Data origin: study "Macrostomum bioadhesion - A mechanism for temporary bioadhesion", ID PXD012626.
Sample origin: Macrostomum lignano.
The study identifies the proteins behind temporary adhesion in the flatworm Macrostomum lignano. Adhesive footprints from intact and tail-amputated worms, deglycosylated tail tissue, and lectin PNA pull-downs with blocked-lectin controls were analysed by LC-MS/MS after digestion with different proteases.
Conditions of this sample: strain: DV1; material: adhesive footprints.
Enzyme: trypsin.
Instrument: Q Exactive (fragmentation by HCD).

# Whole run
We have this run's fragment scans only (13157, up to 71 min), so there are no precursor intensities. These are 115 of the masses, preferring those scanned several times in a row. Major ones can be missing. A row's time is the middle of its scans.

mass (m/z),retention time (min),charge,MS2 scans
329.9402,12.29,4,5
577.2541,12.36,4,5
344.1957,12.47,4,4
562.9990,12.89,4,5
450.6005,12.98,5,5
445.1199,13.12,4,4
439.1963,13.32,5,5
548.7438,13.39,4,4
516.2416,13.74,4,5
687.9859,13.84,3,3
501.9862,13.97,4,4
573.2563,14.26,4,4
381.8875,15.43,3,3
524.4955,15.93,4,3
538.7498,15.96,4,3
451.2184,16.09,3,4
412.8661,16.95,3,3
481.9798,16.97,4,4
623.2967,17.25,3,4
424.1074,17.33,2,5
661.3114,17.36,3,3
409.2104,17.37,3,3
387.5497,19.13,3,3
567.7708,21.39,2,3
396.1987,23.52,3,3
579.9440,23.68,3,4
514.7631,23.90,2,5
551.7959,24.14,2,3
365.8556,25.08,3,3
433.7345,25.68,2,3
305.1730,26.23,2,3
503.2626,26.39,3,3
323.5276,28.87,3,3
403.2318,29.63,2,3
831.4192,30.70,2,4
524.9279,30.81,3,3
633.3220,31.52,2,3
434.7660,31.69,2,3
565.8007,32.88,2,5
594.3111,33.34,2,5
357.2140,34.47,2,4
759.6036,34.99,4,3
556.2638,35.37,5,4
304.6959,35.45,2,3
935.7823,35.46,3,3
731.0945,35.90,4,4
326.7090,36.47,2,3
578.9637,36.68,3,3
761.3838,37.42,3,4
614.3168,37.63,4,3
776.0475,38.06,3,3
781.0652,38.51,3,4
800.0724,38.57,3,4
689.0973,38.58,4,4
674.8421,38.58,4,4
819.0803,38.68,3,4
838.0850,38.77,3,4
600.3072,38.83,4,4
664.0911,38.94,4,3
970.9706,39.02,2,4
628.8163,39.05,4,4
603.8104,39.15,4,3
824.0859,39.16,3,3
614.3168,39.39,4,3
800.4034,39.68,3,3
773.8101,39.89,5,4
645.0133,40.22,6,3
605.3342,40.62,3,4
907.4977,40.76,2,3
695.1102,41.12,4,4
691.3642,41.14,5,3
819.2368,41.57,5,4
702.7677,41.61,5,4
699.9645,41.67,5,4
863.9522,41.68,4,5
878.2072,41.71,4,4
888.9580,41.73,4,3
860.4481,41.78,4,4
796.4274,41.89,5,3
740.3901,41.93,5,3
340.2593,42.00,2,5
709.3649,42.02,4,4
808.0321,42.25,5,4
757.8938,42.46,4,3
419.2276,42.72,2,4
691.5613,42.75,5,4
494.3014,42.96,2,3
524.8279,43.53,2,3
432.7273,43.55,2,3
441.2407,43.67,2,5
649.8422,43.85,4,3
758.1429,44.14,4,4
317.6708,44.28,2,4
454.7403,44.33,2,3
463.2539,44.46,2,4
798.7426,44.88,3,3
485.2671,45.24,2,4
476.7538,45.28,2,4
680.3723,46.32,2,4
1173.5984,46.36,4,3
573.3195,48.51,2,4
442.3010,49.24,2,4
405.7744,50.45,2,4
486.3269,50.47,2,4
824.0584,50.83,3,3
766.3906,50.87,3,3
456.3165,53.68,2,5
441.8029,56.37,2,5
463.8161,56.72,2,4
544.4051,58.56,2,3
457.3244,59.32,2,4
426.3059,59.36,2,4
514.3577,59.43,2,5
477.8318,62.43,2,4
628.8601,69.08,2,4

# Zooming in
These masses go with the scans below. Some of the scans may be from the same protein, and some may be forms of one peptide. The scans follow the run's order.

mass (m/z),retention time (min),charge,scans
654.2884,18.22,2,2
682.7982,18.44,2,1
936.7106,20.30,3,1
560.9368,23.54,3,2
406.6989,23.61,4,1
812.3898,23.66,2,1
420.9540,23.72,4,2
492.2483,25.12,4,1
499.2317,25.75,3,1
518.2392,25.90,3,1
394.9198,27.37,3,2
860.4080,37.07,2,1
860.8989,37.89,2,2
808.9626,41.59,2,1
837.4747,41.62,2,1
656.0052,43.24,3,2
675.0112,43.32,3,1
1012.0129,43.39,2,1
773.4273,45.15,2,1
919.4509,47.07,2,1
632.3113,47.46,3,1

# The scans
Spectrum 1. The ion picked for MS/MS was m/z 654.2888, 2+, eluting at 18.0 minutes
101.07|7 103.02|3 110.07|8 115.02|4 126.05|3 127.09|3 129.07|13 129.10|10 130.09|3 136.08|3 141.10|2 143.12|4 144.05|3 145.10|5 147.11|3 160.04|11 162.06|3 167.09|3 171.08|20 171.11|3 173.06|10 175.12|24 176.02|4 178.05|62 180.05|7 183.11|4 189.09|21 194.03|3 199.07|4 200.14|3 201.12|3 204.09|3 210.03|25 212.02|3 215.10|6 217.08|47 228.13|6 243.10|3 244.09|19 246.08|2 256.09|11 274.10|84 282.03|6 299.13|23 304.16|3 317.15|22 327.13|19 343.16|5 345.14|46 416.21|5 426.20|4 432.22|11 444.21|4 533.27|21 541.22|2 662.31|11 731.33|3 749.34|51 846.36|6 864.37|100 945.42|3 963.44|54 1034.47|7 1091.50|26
Matched peaks: 101.07 int. GA-CO | 129.07 int. GA | 143.12 int. AV-CO | 171.11 int. AV | 173.06 int. DG | 175.12 y1 | 189.09 a2 | 199.07 b2-H2O | 215.10 int. VD | 217.08 b2 | 228.13 int. GAV | 244.09 int. DGA | 256.09 b3-H2O | 274.10 b3 | 304.16 y2 | 317.15 a4 | 327.13 b4-H2O | 343.16 int. DGAV | 345.14 b4 | 416.21 a5 | 426.20 b5-H2O | 432.22 y4 | 444.21 b5 | 533.27 y5 | 541.22 b6-H2O | 662.31 y6 | 731.33 y7-H2O | 749.34 y7 | 846.36 y8-H2O | 864.37 y8 | 945.42 y9-H2O | 963.44 y9 | 1034.47 y10 | 1091.50 y11
Proposed sequence: TDGAVDSETGAER - 0.99
Protein: Vitellogenin domain-containing protein (A0A1I8JCU4)

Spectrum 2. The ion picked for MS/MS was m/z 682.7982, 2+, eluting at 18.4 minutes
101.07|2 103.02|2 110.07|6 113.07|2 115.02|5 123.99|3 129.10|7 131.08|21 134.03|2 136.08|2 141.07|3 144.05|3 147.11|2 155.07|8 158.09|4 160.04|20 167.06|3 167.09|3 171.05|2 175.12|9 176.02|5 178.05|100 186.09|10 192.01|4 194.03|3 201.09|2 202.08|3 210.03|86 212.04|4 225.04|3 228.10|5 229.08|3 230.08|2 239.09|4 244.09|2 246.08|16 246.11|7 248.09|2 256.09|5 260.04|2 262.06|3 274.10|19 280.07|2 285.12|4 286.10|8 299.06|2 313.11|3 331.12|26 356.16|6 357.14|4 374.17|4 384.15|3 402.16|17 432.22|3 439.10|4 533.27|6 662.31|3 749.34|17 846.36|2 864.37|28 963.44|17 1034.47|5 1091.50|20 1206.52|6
Against scan 1, the neutral mass is about 57.02 Da heavier. Recurring here: that scan's y4, y5, y6, y7, y8, y9, y10 and y11. Shifted by that mass: that scan's b2 to 274.10, b3 to 331.12, b4 to 402.16.
Matched peaks: 131.08 a1 | 158.09 y1-NH3 | 175.12 y1 | 244.09 int. DGA | 246.11 a2 | 256.09 b2-H2O | 274.10 b2 | 313.11 b3-H2O | 331.12 b3 | 374.17 a4 | 384.15 b4-H2O | 402.16 b4 | 432.22 y4 | 533.27 y5 | 662.31 y6 | 749.34 y7 | 846.36 y8-H2O | 864.37 y8 | 963.44 y9 | 1034.47 y10 | 1091.50 y11 | 1206.52 y12
Proposed sequence: [Carbamidomethyl]-TDGAVDSETGAER - 0.85; or something unlisted - 0.15
Protein: Vitellogenin domain-containing protein (A0A1I8JCU4)

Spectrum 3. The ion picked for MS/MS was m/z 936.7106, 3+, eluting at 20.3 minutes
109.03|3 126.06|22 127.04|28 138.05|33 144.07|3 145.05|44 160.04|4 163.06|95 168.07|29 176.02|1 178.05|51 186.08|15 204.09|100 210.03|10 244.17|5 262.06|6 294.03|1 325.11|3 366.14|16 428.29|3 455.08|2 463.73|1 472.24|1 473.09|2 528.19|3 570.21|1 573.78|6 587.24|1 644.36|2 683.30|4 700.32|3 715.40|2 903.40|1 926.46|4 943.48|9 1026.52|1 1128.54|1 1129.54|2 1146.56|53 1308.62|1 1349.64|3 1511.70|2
Matched peaks: 138.05 HexNAc fragment | 144.07 HexNAc fragment | 168.07 HexNAc-2H2O | 186.08 HexNAc-H2O | 204.09 HexNAc | 244.17 y2 | 366.14 HexHexNAc | 428.29 y4 | 472.24 Y0++ | 528.19 Hex2HexNAc | 570.21 b6-NH3 | 573.78 Y1++ | 587.24 b6 | 644.36 y6 | 683.30 b7-NH3 | 700.32 b7 | 715.40 y7 | 943.48 Y0 | 1146.56 Y1 | 1349.64 Y2 | 1511.70 Y3
Proposed sequence: NN[Glycan:HexNAc2Hex9]ATDALPK - 0.90
Protein: Vitellogenin domain-containing protein (A0A1I8JCU4)

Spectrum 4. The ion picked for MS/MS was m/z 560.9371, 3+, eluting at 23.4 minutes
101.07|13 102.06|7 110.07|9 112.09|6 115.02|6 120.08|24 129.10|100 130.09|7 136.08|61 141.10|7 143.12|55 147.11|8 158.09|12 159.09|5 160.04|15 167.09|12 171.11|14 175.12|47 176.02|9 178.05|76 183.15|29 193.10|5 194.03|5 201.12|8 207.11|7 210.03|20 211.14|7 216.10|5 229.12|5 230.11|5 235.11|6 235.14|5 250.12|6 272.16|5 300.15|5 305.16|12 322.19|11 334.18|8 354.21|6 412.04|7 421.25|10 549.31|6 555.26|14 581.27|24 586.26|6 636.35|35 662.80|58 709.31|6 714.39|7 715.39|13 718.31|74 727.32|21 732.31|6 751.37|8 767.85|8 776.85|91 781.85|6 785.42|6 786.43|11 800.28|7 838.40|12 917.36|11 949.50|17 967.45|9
Matched peaks: 101.07 imm(Q) | 102.06 imm(E) | 110.07 imm(H) | 112.09 imm(R-NH3) | 120.08 imm(F) | 136.08 imm(Y) | 158.09 y1-NH3 | 175.12 y1 | 201.12 int. VE-CO | 211.14 b2-NH3 | 216.10 int. SQ | 229.12 int. VE | 305.16 y2-NH3 | 322.19 y2 | 421.25 y3 | 549.31 y4 | 555.26 precursor-NH3+++ | 581.27 y9++ | 586.26 int. VEYH[Carbamidomethyl] | 636.35 y5 | 662.80 y10++ | 718.31 y11-H2O++ | 727.32 y11++ | 751.37 y6 | 767.85 y12-H2O++ | 776.85 y12++ | 838.40 y7 | 967.45 y8
Proposed sequence: KVEYH[Carbamidomethyl]ESDSQVFR - 0.90
Protein: Vitellogenin domain-containing protein (A0A1I8JCU4)

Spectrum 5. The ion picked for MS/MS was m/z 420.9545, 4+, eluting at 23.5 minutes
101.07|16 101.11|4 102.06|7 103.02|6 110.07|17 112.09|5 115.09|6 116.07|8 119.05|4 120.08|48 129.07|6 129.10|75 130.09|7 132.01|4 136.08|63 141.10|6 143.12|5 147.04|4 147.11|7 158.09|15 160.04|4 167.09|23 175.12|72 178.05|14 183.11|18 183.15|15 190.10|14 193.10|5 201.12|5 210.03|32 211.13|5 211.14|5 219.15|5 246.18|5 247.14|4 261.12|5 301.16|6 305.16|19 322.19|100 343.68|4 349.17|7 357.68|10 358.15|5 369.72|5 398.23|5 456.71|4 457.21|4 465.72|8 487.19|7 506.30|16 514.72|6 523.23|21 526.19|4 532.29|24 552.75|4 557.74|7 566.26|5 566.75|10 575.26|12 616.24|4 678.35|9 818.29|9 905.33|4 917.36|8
Matched peaks: 101.07 imm(Q) | 101.11 a1 | 102.06 imm(E) | 110.07 imm(H) | 112.09 imm(R-NH3) | 120.08 imm(F) | 136.08 imm(Y) | 158.09 y1-NH3 | 175.12 y1 | 211.13 y3++ | 211.14 b2-NH3 | 219.15 int. VF-CO | 247.14 int. VF | 305.16 y2-NH3 | 322.19 y2 | 349.17 b5-NH3++ | 357.68 b5++ | 358.15 int. YH[Carbamidomethyl] | 456.71 b7-H2O++ | 457.21 b7-NH3++ | 465.72 b7++ | 487.19 int. EYH[Carbamidomethyl] | 514.72 b8-NH3++ | 523.23 b8++ | 526.19 int. H[Carbamidomethyl]ESD | 532.29 y4-NH3 | 557.74 b9-H2O++ | 566.75 b9++ | 616.24 int. EYH[Carbamidomethyl]E
Proposed sequence: KVEYH[Carbamidomethyl]ESDSQVFR - 0.60; or KVE[Carbamidomethyl]YHESDSQVFR - 0.10; or something unlisted - 0.30
Too few site-determining ions to place the modification firmly.
Protein: Vitellogenin domain-containing protein (A0A1I8JCU4), if the peptide is right

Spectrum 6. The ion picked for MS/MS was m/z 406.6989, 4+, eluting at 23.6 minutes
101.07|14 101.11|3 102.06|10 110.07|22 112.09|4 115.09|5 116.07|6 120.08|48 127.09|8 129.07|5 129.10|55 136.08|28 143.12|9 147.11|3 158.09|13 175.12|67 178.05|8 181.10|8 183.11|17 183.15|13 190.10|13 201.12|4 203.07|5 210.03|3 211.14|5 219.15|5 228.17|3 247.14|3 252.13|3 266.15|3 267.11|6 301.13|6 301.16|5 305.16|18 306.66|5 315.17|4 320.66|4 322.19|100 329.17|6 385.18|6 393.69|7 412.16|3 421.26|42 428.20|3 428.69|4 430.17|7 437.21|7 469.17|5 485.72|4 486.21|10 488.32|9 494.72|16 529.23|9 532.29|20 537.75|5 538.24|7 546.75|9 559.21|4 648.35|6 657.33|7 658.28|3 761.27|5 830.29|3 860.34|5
Compared with scan 4, the neutral mass is about 57.02 Da lighter. Shared peaks include that scan's y1, y2 and y3.
Matched peaks: 101.07 imm(Q) | 101.11 a1 | 102.06 imm(E) | 110.07 imm(H) | 112.09 imm(R-NH3) | 120.08 imm(F) | 136.08 imm(Y) | 158.09 y1-NH3 | 175.12 y1 | 203.07 int. SD | 211.14 b2-NH3 | 219.15 int. VF-CO | 228.17 b2 | 247.14 int. VF | 267.11 int. HE | 301.13 int. YH | 305.16 y2-NH3 | 320.66 b5-NH3++ | 322.19 y2 | 329.17 b5++ | 385.18 b6-NH3++ | 393.69 b6++ | 412.16 int. EYH-H2O | 421.26 y3 | 428.20 b7-H2O++ | 428.69 b7-NH3++ | 430.17 int. EYH | 437.21 b7++ | 469.17 int. HESD | 485.72 b8-H2O++ | 486.21 b8-NH3++ | 494.72 b8++ | 529.23 b9-H2O++ | 532.29 y4-NH3 | 538.24 b9++ | 559.21 int. EYHE | 657.33 b5
Proposed sequence: KVEYHESDSQVFR - 0.99
Protein: Vitellogenin domain-containing protein (A0A1I8JCU4)

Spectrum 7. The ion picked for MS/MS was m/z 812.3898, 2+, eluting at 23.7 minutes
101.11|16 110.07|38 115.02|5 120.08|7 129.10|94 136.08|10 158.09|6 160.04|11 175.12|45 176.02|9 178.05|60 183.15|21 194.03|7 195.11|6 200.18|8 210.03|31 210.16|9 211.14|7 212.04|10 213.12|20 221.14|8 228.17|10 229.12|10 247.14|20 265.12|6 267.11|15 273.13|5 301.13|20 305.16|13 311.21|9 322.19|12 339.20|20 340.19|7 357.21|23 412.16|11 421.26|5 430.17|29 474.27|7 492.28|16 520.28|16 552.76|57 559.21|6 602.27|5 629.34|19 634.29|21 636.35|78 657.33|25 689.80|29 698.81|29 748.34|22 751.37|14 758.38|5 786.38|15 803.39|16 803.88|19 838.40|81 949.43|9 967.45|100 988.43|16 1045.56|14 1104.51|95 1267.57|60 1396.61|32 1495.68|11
Same neutral mass as scan 6, at another charge and at about the same time. Recurring here: that scan's b2, b5, y1, y2 and y3.
Matched peaks: 101.11 a1 | 110.07 imm(H) | 120.08 imm(F) | 136.08 imm(Y) | 158.09 y1-NH3 | 175.12 y1 | 200.18 a2 | 210.16 b2-H2O | 211.14 b2-NH3 | 228.17 b2 | 229.12 int. VE | 247.14 int. VF | 267.11 int. HE | 273.13 int. YH-CO | 301.13 int. YH | 305.16 y2-NH3 | 322.19 y2 | 339.20 b3-H2O | 340.19 b3-NH3 | 357.21 b3 | 412.16 int. EYH-H2O | 421.26 y3 | 430.17 int. EYH | 492.28 a4 | 520.28 b4 | 552.76 y9++ | 559.21 int. EYHE | 602.27 b10++ | 629.34 a5 | 634.29 y10++ | 636.35 y5 | 657.33 b5 | 689.80 y11-H2O++ | 698.81 y11++ | 748.34 y12++ | 751.37 y6 | 758.38 a6 | 786.38 b6 | 803.39 precursor-H2O++ | 803.88 precursor-NH3++ | 838.40 y7 | 949.43 y8-H2O | 967.45 y8 | 988.43 b8 | 1104.51 y9 | 1267.57 y10 | 1396.61 y11 | 1495.68 y12
Proposed sequence: KVEYHESDSQVFR - 0.99
Protein: Vitellogenin domain-containing protein (A0A1I8JCU4)

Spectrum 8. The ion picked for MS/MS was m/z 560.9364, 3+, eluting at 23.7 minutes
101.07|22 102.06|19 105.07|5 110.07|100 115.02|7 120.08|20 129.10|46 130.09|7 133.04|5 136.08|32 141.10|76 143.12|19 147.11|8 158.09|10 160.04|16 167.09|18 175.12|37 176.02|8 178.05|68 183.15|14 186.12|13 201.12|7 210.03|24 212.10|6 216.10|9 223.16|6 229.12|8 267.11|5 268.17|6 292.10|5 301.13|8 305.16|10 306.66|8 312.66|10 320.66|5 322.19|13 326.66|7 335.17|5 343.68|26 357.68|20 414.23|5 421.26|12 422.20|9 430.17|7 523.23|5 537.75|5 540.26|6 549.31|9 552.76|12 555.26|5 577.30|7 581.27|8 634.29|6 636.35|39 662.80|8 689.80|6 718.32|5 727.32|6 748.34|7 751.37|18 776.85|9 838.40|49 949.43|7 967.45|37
Matched peaks: 101.07 imm(Q) | 102.06 imm(E) | 110.07 imm(H) | 120.08 imm(F) | 136.08 imm(Y) | 158.09 y1-NH3 | 175.12 y1 | 186.12 b1 | 201.12 int. VE-CO | 216.10 int. SQ | 229.12 int. VE | 267.11 int. HE | 268.17 b2-NH3 | 301.13 int. YH | 305.16 y2-NH3 | 322.19 y2 | 357.68 b5++ | 414.23 b3 | 421.26 y3 | 422.20 b6++ | 430.17 int. EYH | 523.23 b8++ | 549.31 y4 | 552.76 y9++ | 555.26 precursor-NH3+++ | 577.30 b4 | 634.29 y10++ | 636.35 y5 | 689.80 y11-H2O++ | 748.34 y12++ | 751.37 y6 | 838.40 y7 | 967.45 y8
Proposed sequence: [Carbamidomethyl]-KVEYHESDSQVFR - 0.50; or KVE[Carbamidomethyl]YHESDSQVFR - 0.20; or something unlisted - 0.30
Too few site-determining ions to place the modification firmly.
Protein: Vitellogenin domain-containing protein (A0A1I8JCU4), if the peptide is right

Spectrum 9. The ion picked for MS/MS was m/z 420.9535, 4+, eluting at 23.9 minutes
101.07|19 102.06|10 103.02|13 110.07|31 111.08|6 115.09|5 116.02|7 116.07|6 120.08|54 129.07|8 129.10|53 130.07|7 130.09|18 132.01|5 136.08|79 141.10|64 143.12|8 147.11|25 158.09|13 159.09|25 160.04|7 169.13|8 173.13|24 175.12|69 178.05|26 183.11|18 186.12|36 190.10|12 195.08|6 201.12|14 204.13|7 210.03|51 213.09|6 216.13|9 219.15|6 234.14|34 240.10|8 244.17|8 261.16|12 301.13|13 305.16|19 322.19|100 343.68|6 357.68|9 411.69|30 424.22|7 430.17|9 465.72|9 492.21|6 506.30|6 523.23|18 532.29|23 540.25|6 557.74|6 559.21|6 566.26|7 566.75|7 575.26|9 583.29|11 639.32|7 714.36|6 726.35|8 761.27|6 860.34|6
Matched peaks: 101.07 imm(Q) | 102.06 imm(E) | 110.07 imm(H) | 120.08 imm(F) | 136.08 imm(Y) | 158.09 y1-NH3 | 175.12 y1 | 186.12 b1 | 301.13 int. YH | 305.16 y2-NH3 | 322.19 y2 | 357.68 b5++ | 430.17 int. EYH | 465.72 b7++ | 523.23 b8++ | 532.29 y4-NH3 | 557.74 b9-H2O++ | 559.21 int. EYHE | 566.75 b9++ | 714.36 b5
Proposed sequence: [Carbamidomethyl]-KVEYHESDSQVFR - 0.45; or KVEYH[Carbamidomethyl]ESDSQVFR - 0.35; or something unlisted - 0.20
Too few site-determining ions to place the modification firmly.
Protein: Vitellogenin domain-containing protein (A0A1I8JCU4), if the peptide is right

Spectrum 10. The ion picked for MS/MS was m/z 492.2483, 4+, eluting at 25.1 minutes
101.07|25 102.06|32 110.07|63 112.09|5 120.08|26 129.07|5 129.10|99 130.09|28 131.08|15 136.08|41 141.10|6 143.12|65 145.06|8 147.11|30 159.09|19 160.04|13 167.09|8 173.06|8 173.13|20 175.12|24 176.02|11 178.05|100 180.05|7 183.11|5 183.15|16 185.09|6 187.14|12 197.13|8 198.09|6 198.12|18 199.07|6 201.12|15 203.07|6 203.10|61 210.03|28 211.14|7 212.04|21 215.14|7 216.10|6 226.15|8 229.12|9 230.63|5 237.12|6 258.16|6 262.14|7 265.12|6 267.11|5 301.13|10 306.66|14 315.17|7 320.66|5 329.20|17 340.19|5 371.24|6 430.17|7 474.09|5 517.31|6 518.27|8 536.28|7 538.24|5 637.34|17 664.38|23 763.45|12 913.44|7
Compared with scan 6, the neutral mass is about 342.20 Da heavier. The peaks in common include that scan's b9++. Moved by the same mass: scan 6's y1 to 517.31 (y4 here), y2 to 664.38 (y5 here), y3 to 763.45 (y6 here).
Matched peaks: 101.07 imm(Q) | 102.06 imm(E) | 110.07 imm(H) | 112.09 imm(R-NH3) | 120.08 imm(F) | 129.10 y1-H2O | 130.09 y1-NH3 | 136.08 imm(Y) | 147.11 y1 | 211.14 b2-NH3 | 262.14 y2 | 320.66 b5-NH3++ | 340.19 b3-NH3 | 430.17 int. EYH | 517.31 y4 | 518.27 int. FRVD | 538.24 b9++ | 664.38 y5 | 763.45 y6
Proposed sequence: KVEYHESDSQVFRVDK - 0.90
Protein: Vitellogenin domain-containing protein (A0A1I8JCU4)

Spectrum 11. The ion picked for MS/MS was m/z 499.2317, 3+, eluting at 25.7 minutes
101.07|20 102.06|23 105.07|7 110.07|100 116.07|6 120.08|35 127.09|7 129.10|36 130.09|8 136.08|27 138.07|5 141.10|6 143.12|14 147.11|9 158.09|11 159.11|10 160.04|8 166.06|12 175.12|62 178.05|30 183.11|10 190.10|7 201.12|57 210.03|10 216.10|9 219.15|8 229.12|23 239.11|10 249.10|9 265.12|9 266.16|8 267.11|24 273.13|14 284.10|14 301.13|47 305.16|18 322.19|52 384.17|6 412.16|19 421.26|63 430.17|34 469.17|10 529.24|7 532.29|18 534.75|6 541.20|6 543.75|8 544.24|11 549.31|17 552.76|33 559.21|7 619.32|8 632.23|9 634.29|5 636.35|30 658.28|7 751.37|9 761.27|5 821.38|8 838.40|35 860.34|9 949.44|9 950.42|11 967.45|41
Against scan 7, this peptide measures about 128.09 Da lighter. The peaks in common include that scan's y2, y3, y5, y6, y7, y8, y9++ and y10++. Shifted by that mass: scan 7's b3 to 229.12 (b2 here), b5 to 529.24 (b4 here), b6 to 658.28 (b5 here), b8 to 860.34 (b7 here).
Matched peaks: 101.07 imm(Q) | 102.06 imm(E) | 110.07 imm(H) | 120.08 imm(F) | 136.08 imm(Y) | 158.09 y1-NH3 | 175.12 y1 | 201.12 a2 | 216.10 int. SQ | 229.12 b2 | 239.11 int. HE-CO | 249.10 int. HE-H2O | 267.11 int. HE | 273.13 int. YH-CO | 301.13 int. YH | 305.16 y2-NH3 | 322.19 y2 | 412.16 int. EYH-H2O | 421.26 y3 | 430.17 int. EYH | 469.17 int. HESD | 529.24 b4 | 532.29 y4-NH3 | 543.75 y9-H2O++ | 544.24 y9-NH3++ | 549.31 y4 | 552.76 y9++ | 559.21 int. EYHE | 619.32 y5-NH3 | 634.29 y10++ | 636.35 y5 | 658.28 b5 | 751.37 y6 | 821.38 y7-NH3 | 838.40 y7 | 860.34 b7 | 949.44 y8-H2O | 950.42 y8-NH3 | 967.45 y8
Proposed sequence: VEYHESDSQVFR - 0.99
Protein: Vitellogenin domain-containing protein (A0A1I8JCU4)

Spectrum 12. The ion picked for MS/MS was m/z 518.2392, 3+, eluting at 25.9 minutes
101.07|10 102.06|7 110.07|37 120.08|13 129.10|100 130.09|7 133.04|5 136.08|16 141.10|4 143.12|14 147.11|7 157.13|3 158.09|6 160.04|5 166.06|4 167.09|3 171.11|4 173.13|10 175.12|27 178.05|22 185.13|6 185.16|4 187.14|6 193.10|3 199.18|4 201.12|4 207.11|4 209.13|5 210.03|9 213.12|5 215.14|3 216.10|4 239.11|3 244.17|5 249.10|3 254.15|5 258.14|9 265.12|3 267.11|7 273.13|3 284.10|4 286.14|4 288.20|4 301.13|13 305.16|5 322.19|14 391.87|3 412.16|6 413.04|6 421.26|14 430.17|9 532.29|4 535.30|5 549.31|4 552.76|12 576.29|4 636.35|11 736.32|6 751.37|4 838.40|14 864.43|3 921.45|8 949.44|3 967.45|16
Against scan 11, this peptide measures about 57.02 Da heavier. Shared peaks include scan 11's y2, y3, y4, y5, y6, y7, y8 and y9++. Moved by the same mass: that scan's b2 to 286.14.
Matched peaks: 101.07 imm(Q) | 102.06 imm(E) | 110.07 imm(H) | 120.08 imm(F) | 129.10 a1 | 136.08 imm(Y) | 158.09 y1-NH3 | 175.12 y1 | 216.10 int. SQ | 239.11 int. HE-CO | 249.10 int. HE-H2O | 258.14 a2 | 267.11 int. HE | 273.13 int. YH-CO | 286.14 b2 | 301.13 int. YH | 305.16 y2-NH3 | 322.19 y2 | 412.16 int. EYH-H2O | 421.26 y3 | 430.17 int. EYH | 532.29 y4-NH3 | 549.31 y4 | 552.76 y9++ | 636.35 y5 | 751.37 y6 | 838.40 y7 | 949.44 y8-H2O | 967.45 y8
Proposed sequence: [Carbamidomethyl]-VEYHESDSQVFR - 0.70; or something unlisted - 0.30
Protein: Vitellogenin domain-containing protein (A0A1I8JCU4), if the peptide is right

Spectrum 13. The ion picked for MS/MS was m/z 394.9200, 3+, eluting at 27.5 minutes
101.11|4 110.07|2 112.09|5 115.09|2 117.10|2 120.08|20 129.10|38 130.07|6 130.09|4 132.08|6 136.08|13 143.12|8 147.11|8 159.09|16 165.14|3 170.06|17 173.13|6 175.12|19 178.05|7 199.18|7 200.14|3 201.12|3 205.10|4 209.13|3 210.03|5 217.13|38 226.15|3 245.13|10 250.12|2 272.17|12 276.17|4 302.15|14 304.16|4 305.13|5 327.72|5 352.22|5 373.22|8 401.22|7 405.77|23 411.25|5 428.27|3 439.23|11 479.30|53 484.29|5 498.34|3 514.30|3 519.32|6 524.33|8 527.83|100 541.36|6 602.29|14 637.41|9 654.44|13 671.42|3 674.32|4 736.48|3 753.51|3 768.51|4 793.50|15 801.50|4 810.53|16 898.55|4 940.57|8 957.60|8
Matched peaks: 101.11 a1 | 112.09 imm(R-NH3) | 120.08 imm(F) | 175.12 y1 | 205.10 int. FG | 209.13 b2-NH3 | 217.13 int. PF-CO | 226.15 b2 | 245.13 int. PF | 272.17 y2 | 302.15 int. PFG | 304.16 int. FGV | 327.72 y5++ | 352.22 y9+++ | 373.22 b3 | 401.22 int. PFGV | 405.77 y7++ | 411.25 y3-NH3 | 428.27 y3 | 479.30 y8++ | 514.30 int. PFGVL | 519.32 y9-NH3++ | 524.33 y4-NH3 | 527.83 y9++ | 541.36 y4 | 637.41 y5-NH3 | 654.44 y5 | 736.48 y6-NH3 | 753.51 y6 | 793.50 y7-NH3 | 810.53 y7 | 940.57 y8-NH3 | 957.60 y8
Proposed sequence: KPFGVLIRPR - 0.99
Protein: Vitellogenin domain-containing protein (A0A1I8JCU4)

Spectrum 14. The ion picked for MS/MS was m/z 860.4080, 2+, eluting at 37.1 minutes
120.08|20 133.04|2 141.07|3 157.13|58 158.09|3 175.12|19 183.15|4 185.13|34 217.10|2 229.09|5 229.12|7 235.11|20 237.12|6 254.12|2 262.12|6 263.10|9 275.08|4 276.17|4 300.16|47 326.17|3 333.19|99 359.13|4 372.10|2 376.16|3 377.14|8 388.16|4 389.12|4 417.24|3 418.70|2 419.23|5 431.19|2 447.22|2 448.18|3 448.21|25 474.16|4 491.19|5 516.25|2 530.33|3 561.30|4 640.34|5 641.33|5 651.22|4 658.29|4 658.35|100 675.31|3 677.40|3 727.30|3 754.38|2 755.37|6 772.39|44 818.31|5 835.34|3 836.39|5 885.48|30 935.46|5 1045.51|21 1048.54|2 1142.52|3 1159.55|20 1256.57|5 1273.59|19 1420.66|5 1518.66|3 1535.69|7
Matched peaks: 120.08 imm(F) | 133.04 imm(C(cam)) | 157.13 a2 | 158.09 y1-NH3 | 175.12 y1 | 185.13 b2 | 229.09 int. NN | 229.12 int. ID | 235.11 int. DF-CO | 262.12 int. FN | 263.10 int. DF | 275.08 int. NC[Carbamidomethyl] | 276.17 y2 | 300.16 b3 | 326.17 int. PID | 333.19 y3 | 376.16 int. FNN | 377.14 int. DFN | 388.16 int. NC[Carbamidomethyl]L | 389.12 int. NNC[Carbamidomethyl] | 419.23 a4 | 431.19 y4-NH3 | 447.22 b4 | 448.21 y4 | 491.19 int. DFNN | 561.30 y5 | 640.34 y6-H2O | 641.33 y6-NH3 | 658.35 y6 | 675.31 b6 | 754.38 y7-H2O | 755.37 y7-NH3 | 772.39 y7 | 818.31 b7-NH3 | 835.34 b7 | 885.48 y8 | 1045.51 y9 | 1142.52 y10-NH3 | 1159.55 y10 | 1256.57 y11-NH3 | 1273.59 y11 | 1420.66 y12 | 1518.66 y13-NH3 | 1535.69 y13
Proposed sequence: AIDFNNC[Carbamidomethyl]LNPIDGTR - 0.99
Protein: Vitellogenin domain-containing protein (A0A1I8JCU4)

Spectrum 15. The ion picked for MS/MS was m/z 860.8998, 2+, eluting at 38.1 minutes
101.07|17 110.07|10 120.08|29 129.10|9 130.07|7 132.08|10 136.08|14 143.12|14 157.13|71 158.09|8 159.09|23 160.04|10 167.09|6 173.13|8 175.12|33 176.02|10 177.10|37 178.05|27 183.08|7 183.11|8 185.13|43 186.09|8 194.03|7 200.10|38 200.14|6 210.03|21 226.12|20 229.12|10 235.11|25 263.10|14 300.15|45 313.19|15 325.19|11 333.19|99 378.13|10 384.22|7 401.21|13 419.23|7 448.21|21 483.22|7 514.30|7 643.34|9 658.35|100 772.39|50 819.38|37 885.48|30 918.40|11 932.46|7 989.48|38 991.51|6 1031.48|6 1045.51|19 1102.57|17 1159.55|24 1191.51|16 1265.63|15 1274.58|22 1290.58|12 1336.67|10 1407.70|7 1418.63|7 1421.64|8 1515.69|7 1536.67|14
Compared with scan 14, the neutral mass is about 0.98 Da heavier. The peaks in common include scan 14's y1, y3, y4, y6, y7, y8, y9 and y10. Shifted by that mass: scan 14's y11 to 1274.58, y12 to 1421.64, y13 to 1536.67.
Matched peaks: 120.08 imm(F) | 157.13 a2 | 158.09 y1-NH3 | 175.12 y1 | 185.13 b2 | 229.12 int. ID | 235.11 int. DF-CO | 263.10 int. DF | 300.15 b3 | 325.19 int. LNP | 333.19 y3 | 378.13 int. DFN[Deamidated] | 448.21 y4 | 658.35 y6 | 772.39 y7 | 885.48 y8 | 1045.51 y9 | 1159.55 y10 | 1274.58 y11 | 1421.64 y12 | 1536.67 y13
Proposed sequence: AIDFN[Deamidated]NC[Carbamidomethyl]LNPIDGTR - 0.98
Protein: Vitellogenin domain-containing protein (A0A1I8JCU4)

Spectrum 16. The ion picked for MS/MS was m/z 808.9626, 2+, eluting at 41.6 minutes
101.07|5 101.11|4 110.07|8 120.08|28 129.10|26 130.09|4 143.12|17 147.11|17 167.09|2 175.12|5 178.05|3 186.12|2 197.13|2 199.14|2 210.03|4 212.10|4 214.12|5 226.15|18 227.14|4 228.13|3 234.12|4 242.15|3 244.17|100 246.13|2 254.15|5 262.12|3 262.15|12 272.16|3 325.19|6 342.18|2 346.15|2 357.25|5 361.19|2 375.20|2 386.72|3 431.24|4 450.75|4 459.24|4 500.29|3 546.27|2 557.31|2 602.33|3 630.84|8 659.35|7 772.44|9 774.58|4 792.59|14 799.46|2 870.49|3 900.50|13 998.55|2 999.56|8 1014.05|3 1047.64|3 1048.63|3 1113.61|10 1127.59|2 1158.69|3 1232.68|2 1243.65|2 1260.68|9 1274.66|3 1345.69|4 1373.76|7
Matched peaks: 101.07 imm(Q) | 101.11 a1 | 120.08 imm(F) | 129.10 y1-H2O | 130.09 y1-NH3 | 147.11 y1 | 186.12 b2 | 214.12 int. VN | 226.15 y2-H2O | 227.14 y2-NH3 | 228.13 int. QV | 234.12 int. NF-CO | 242.15 int. LQ | 244.17 y2 | 262.12 int. NF | 342.18 int. QVN | 346.15 b3 | 357.25 y3 | 361.19 int. VNF | 375.20 int. NFI | 386.72 b7++ | 431.24 a4 | 450.75 b8++ | 459.24 b4 | 500.29 b9++ | 546.27 b5 | 557.31 b10++ | 630.84 b11++ | 659.35 b6 | 772.44 b7 | 900.50 b8 | 999.56 b9 | 1113.61 b10 | 1158.69 y10 | 1232.68 a11 | 1243.65 b11-NH3 | 1260.68 b11 | 1373.76 b12
Proposed sequence: KGC[Carbamidomethyl]LSLLQVNFIPK - 0.99
Protein: Vitellogenin domain-containing protein (A0A1I8JCU4)

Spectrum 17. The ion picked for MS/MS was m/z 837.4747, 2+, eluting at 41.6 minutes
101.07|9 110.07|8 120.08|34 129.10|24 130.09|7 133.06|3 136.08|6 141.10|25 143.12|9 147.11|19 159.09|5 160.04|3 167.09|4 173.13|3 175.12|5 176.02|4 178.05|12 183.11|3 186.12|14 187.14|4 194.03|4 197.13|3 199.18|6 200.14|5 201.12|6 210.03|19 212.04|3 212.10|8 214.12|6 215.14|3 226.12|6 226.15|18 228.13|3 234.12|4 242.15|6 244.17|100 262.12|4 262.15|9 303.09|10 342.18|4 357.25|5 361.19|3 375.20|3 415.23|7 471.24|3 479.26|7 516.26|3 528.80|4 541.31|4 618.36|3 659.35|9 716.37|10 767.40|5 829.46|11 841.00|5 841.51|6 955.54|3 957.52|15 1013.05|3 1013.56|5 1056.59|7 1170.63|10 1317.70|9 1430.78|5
Relative to scan 16, the neutral mass is about 57.02 Da heavier. Shared peaks include scan 16's y1, y2 and y3. Moved by the same mass, divided by the ion's charge: scan 16's b4 to 516.26, b6 to 716.37, b7 to 829.46, b7++ to 415.23, b8 to 957.52.
Matched peaks: 101.07 imm(Q) | 120.08 imm(F) | 129.10 y1-H2O | 130.09 y1-NH3 | 147.11 y1 | 173.13 int. LS-CO | 183.11 int. LS-H2O | 186.12 int. VN-CO | 200.14 int. QV-CO | 201.12 int. LS | 214.12 int. VN | 226.12 b2-NH3 | 226.15 y2-H2O | 228.13 int. QV | 234.12 int. NF-CO | 242.15 int. LQ | 244.17 y2 | 262.12 int. NF | 342.18 int. QVN | 357.25 y3 | 361.19 int. VNF | 375.20 int. NFI | 415.23 b7++ | 479.26 b8++ | 516.26 b4 | 528.80 b9++ | 618.36 y5 | 659.35 b11++ | 716.37 b6 | 829.46 b7 | 957.52 b8 | 1056.59 b9 | 1170.63 b10 | 1317.70 b11 | 1430.78 b12
Proposed sequence: K[Carbamidomethyl]GC[Carbamidomethyl]LSLLQVNFIPK - 0.60; or [Carbamidomethyl]-KGC[Carbamidomethyl]LSLLQVNFIPK - 0.05; or something unlisted - 0.35
Too few site-determining ions to place the modification firmly.
Protein: Vitellogenin domain-containing protein (A0A1I8JCU4), if the peptide is right

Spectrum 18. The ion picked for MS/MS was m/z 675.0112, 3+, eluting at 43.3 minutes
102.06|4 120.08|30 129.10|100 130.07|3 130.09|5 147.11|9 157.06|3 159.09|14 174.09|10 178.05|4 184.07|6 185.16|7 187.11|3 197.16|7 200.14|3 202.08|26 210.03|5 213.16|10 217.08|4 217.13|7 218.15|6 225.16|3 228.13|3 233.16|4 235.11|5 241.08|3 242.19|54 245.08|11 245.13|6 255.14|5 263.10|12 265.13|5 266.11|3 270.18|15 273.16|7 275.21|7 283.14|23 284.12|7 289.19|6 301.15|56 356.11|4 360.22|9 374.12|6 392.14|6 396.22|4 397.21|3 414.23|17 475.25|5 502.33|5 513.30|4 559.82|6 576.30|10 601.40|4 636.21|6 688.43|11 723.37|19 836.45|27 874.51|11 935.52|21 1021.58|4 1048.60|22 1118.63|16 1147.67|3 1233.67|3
Matched peaks: no ion series assigned
Proposed sequence: unassigned

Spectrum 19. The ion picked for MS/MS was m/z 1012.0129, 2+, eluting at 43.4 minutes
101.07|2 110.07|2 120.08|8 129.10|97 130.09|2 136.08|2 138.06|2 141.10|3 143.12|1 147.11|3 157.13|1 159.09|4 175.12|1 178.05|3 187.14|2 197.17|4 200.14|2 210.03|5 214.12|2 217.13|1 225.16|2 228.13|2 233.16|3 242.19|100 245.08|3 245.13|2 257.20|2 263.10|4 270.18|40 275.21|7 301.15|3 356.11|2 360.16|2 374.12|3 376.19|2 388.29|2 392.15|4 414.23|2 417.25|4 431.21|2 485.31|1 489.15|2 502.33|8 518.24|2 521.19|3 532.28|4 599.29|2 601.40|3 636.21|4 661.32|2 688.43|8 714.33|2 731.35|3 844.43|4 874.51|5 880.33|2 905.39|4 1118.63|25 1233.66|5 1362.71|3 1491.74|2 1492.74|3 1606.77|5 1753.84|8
Matched peaks: 120.08 imm(F) | 129.10 a1 | 130.09 y1-NH3 | 147.11 y1 | 159.09 imm(W) | 200.14 int. NI-CO | 214.12 int. VN | 217.13 int. PF-CO | 228.13 int. NI | 242.19 a2 | 245.08 int. DE | 245.13 int. PF | 257.20 y2-H2O | 263.10 int. FD | 270.18 b2 | 275.21 y2 | 301.15 int. SVN | 356.11 int. DEE-H2O | 360.16 int. DPF | 374.12 int. DEE | 376.19 int. LFD | 388.29 y3 | 392.15 int. FDE | 414.23 int. SVNI | 417.25 b3 | 431.21 int. PFW | 485.31 y4-NH3 | 489.15 int. DEED | 502.33 y4 | 518.24 int. PFWS | 521.19 int. FDEE | 532.28 b4 | 601.40 y5 | 661.32 b5 | 688.43 y6 | 731.35 int. PFWSVN | 874.51 y7 | 905.39 b7 | 1118.63 y9 | 1233.66 y10 | 1362.71 y11 | 1491.74 y12 | 1492.74 y12 isotope | 1606.77 y13 | 1753.84 y14
Proposed sequence: [Carbamidomethyl]-VLFDEEDPFWSVNIKK - 0.70; or something unlisted - 0.30
Protein: Vitellogenin domain-containing protein (A0A1I8JCU4), if the peptide is right

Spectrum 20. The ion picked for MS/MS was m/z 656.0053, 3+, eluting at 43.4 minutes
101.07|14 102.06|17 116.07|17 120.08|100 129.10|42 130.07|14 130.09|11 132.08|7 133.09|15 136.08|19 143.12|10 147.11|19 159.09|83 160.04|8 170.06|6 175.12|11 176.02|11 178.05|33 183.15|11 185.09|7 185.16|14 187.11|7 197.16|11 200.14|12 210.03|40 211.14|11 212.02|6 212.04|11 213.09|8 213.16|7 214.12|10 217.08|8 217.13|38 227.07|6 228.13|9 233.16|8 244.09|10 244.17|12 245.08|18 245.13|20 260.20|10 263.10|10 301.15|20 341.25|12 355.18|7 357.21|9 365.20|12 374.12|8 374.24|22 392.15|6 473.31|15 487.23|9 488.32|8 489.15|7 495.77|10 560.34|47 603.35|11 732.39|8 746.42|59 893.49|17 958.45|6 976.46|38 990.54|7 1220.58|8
Matched peaks: 102.06 imm(E) | 120.08 imm(F) | 129.10 y1-H2O | 130.09 y1-NH3 | 147.11 y1 | 159.09 imm(W) | 185.09 int. DP-CO | 185.16 int. VL-CO | 187.11 int. SV | 200.14 int. NI-CO | 211.14 b2-NH3 | 213.09 int. DP | 213.16 int. VL | 214.12 int. VN | 217.08 int. DE-CO | 217.13 int. PF-CO | 227.07 int. DE-H2O | 228.13 int. NI | 245.08 int. DE | 245.13 int. PF | 260.20 y2 | 263.10 int. FD | 301.15 int. SVN | 341.25 b3 | 357.21 y3-NH3 | 365.20 y6-NH3++ | 374.12 int. DEE | 374.24 y3 | 392.15 int. FDE | 473.31 y4 | 487.23 int. WSVN | 488.32 b4 | 489.15 int. DEED | 495.77 y8++ | 560.34 y5 | 603.35 b5 | 732.39 b6 | 746.42 y6 | 893.49 y7 | 958.45 b8-H2O | 976.46 b8 | 990.54 y8 | 1220.58 b10
Proposed sequence: KVLFDEEDPFWSVNIK - 0.99
Protein: Vitellogenin domain-containing protein (A0A1I8JCU4)

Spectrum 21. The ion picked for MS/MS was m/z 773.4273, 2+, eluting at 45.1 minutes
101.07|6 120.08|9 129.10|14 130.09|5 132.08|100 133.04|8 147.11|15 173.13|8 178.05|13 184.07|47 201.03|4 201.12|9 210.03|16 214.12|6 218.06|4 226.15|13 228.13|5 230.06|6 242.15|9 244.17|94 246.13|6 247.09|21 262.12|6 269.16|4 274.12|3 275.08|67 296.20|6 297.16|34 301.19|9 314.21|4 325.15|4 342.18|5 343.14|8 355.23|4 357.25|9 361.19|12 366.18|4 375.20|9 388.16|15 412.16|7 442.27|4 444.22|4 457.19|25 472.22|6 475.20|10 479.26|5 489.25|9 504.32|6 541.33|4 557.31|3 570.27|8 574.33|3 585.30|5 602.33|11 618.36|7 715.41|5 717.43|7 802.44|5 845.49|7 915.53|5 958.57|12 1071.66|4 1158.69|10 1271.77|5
Relative to scan 16, this peptide measures about 71.07 Da lighter. Recurring here: scan 16's y1, y2, y3 and y10. Moved by the same mass: scan 16's b3 to 275.08 (b2 here), b4 to 388.16 (b3 here), b5 to 475.20 (b4 here).
Matched peaks: 101.07 imm(Q) | 120.08 imm(F) | 129.10 y1-H2O | 130.09 y1-NH3 | 133.04 imm(C(cam)) | 147.11 y1 | 173.13 int. LS-CO | 201.12 int. LS | 214.12 int. VN | 226.15 y2-H2O | 228.13 int. QV | 242.15 int. LQ | 244.17 y2 | 246.13 int. C[Carbamidomethyl]L-CO | 247.09 a2 | 262.12 int. NF | 274.12 int. C[Carbamidomethyl]L | 275.08 b2 | 296.20 int. LSL-H2O | 314.21 int. LSL | 342.18 int. QVN | 355.23 int. LLQ | 357.25 y3 | 361.19 int. VNF | 375.20 int. NFI | 388.16 b3 | 442.27 int. SLLQ | 457.19 b4-H2O | 475.20 b4 | 489.25 int. QVNF | 504.32 y4 | 570.27 b5-H2O | 618.36 y5 | 717.43 y6 | 845.49 y7 | 958.57 y8 | 1071.66 y9 | 1158.69 y10 | 1271.77 y11
Proposed sequence: [Carbamidomethyl]-GC[Carbamidomethyl]LSLLQVNFIPK - 0.90
Protein: Vitellogenin domain-containing protein (A0A1I8JCU4)

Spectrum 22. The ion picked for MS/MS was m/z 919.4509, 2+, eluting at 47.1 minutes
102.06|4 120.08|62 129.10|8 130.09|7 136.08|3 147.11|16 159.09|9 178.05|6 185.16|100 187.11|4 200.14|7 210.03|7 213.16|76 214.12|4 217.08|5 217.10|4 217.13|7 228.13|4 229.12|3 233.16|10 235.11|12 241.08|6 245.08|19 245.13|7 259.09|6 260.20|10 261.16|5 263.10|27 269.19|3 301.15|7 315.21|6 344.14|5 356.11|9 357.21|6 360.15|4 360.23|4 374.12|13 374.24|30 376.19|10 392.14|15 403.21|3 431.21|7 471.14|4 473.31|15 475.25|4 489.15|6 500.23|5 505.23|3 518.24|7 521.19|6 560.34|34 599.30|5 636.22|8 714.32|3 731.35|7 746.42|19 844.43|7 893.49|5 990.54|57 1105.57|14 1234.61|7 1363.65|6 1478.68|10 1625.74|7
Against scan 20, the neutral mass is about 128.11 Da lighter. Shared peaks include scan 20's y1, y2, y3, y4, y5, y6, y7 and y8. Shifted by that mass: scan 20's b4 to 360.23 (b3 here), b5 to 475.25 (b4 here).
Matched peaks: 102.06 imm(E) | 120.08 imm(F) | 129.10 y1-H2O | 130.09 y1-NH3 | 147.11 y1 | 159.09 imm(W) | 185.16 a2 | 187.11 int. SV | 200.14 int. NI-CO | 213.16 b2 | 214.12 int. VN | 217.08 int. DE-CO | 217.13 int. PF-CO | 228.13 int. NI | 233.16 int. LF-CO | 235.11 int. FD-CO | 241.08 int. EE-H2O | 245.08 int. DE | 245.13 int. PF | 259.09 int. EE | 260.20 y2 | 261.16 int. LF | 263.10 int. FD | 301.15 int. SVN | 356.11 int. DEE-H2O | 357.21 y3-NH3 | 360.15 int. DPF | 360.23 b3 | 374.12 int. DEE | 374.24 y3 | 376.19 int. LFD | 392.14 int. FDE | 431.21 int. PFW | 473.31 y4 | 475.25 b4 | 489.15 int. DEED | 505.23 int. LFDE | 518.24 int. PFWS | 521.19 int. FDEE | 560.34 y5 | 731.35 int. PFWSVN | 746.42 y6 | 893.49 y7 | 990.54 y8 | 1105.57 y9 | 1234.61 y10 | 1363.65 y11 | 1478.68 y12 | 1625.74 y13
Proposed sequence: VLFDEEDPFWSVNIK - 0.99
Protein: Vitellogenin domain-containing protein (A0A1I8JCU4)

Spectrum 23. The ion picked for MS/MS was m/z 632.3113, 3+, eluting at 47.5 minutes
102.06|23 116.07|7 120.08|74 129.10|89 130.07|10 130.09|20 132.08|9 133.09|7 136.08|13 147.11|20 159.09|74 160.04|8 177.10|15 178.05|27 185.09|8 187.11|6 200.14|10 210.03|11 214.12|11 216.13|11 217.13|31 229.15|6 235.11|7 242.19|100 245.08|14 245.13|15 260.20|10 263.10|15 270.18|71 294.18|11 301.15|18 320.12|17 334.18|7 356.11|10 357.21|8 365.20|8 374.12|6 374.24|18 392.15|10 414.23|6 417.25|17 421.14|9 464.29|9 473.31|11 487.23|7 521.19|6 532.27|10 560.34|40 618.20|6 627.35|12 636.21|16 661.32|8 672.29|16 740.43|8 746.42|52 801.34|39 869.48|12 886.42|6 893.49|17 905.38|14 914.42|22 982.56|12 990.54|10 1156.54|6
Relative to scan 22, the neutral mass is about 57.02 Da heavier. The peaks in common include that scan's y1, y2, y3, y4, y5, y6, y7 and y8. Moved by the same mass: scan 22's b2 to 270.18, b3 to 417.25, b4 to 532.27.
Matched peaks: 102.06 imm(E) | 120.08 imm(F) | 129.10 a1 | 130.09 y1-NH3 | 147.11 y1 | 159.09 imm(W) | 187.11 int. SV | 214.12 int. VN | 217.13 int. PF-CO | 235.11 int. FD-CO | 242.19 a2 | 245.08 int. DE | 245.13 int. PF | 260.20 y2 | 263.10 int. FD | 270.18 b2 | 301.15 int. SVN | 356.11 int. DEE-H2O | 357.21 y3-NH3 | 365.20 y6-NH3++ | 374.12 int. DEE | 374.24 y3 | 392.15 int. FDE | 414.23 int. SVNI | 417.25 b3 | 473.31 y4 | 487.23 int. WSVN | 521.19 int. FDEE | 532.27 b4 | 560.34 y5 | 661.32 b5 | 746.42 y6 | 893.49 y7 | 905.38 b7 | 990.54 y8
Proposed sequence: [Carbamidomethyl]-VLFDEEDPFWSVNIK - 0.70; or something unlisted - 0.30
Protein: Vitellogenin domain-containing protein (A0A1I8JCU4), if the peptide is right

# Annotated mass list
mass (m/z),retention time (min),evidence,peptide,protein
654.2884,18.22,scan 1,TDGAVDSETGAER,Vitellogenin domain-containing protein (A0A1I8JCU4)
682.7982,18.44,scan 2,[Carbamidomethyl]-TDGAVDSETGAER,Vitellogenin domain-containing protein (A0A1I8JCU4)
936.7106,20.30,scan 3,NN[Glycan:HexNAc2Hex9]ATDALPK,Vitellogenin domain-containing protein (A0A1I8JCU4)
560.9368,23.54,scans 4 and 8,KVEYH[Carbamidomethyl]ESDSQVFR,Vitellogenin domain-containing protein (A0A1I8JCU4)
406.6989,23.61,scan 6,KVEYHESDSQVFR,Vitellogenin domain-containing protein (A0A1I8JCU4)
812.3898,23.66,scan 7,KVEYHESDSQVFR,Vitellogenin domain-containing protein (A0A1I8JCU4)
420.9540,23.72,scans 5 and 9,KVEYH[Carbamidomethyl]ESDSQVFR (uncertain),"Vitellogenin domain-containing protein (A0A1I8JCU4), if the peptide is right"
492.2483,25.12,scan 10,KVEYHESDSQVFRVDK,Vitellogenin domain-containing protein (A0A1I8JCU4)
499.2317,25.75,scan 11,VEYHESDSQVFR,Vitellogenin domain-containing protein (A0A1I8JCU4)
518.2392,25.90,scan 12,[Carbamidomethyl]-VEYHESDSQVFR (uncertain),"Vitellogenin domain-containing protein (A0A1I8JCU4), if the peptide is right"
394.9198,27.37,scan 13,KPFGVLIRPR,Vitellogenin domain-containing protein (A0A1I8JCU4)
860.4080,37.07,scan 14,AIDFNNC[Carbamidomethyl]LNPIDGTR,Vitellogenin domain-containing protein (A0A1I8JCU4)
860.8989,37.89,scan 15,AIDFN[Deamidated]NC[Carbamidomethyl]LNPIDGTR,Vitellogenin domain-containing protein (A0A1I8JCU4)
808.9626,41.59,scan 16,KGC[Carbamidomethyl]LSLLQVNFIPK,Vitellogenin domain-containing protein (A0A1I8JCU4)
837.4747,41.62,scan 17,K[Carbamidomethyl]GC[Carbamidomethyl]LSLLQVNFIPK (uncertain),"Vitellogenin domain-containing protein (A0A1I8JCU4), if the peptide is right"
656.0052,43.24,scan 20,KVLFDEEDPFWSVNIK,Vitellogenin domain-containing protein (A0A1I8JCU4)
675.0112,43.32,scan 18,unassigned,-
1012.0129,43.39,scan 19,[Carbamidomethyl]-VLFDEEDPFWSVNIKK (uncertain),"Vitellogenin domain-containing protein (A0A1I8JCU4), if the peptide is right"
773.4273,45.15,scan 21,[Carbamidomethyl]-GC[Carbamidomethyl]LSLLQVNFIPK,Vitellogenin domain-containing protein (A0A1I8JCU4)
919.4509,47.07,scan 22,VLFDEEDPFWSVNIK,Vitellogenin domain-containing protein (A0A1I8JCU4)
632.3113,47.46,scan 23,[Carbamidomethyl]-VLFDEEDPFWSVNIK (uncertain),"Vitellogenin domain-containing protein (A0A1I8JCU4), if the peptide is right"

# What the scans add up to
- Scans 1, 2, 3, 4, 6, 7, 10, 11, 13, 14, 15, 16, 20, 21 and 22: 11 peptides of Vitellogenin domain-containing protein (A0A1I8JCU4). These scans cover residues 63-75, 89-97, 123-132, 138-167 and 200-230 of its 2081 residues. Scans 5, 8, 9, 12, 17, 19 and 23 may belong here too.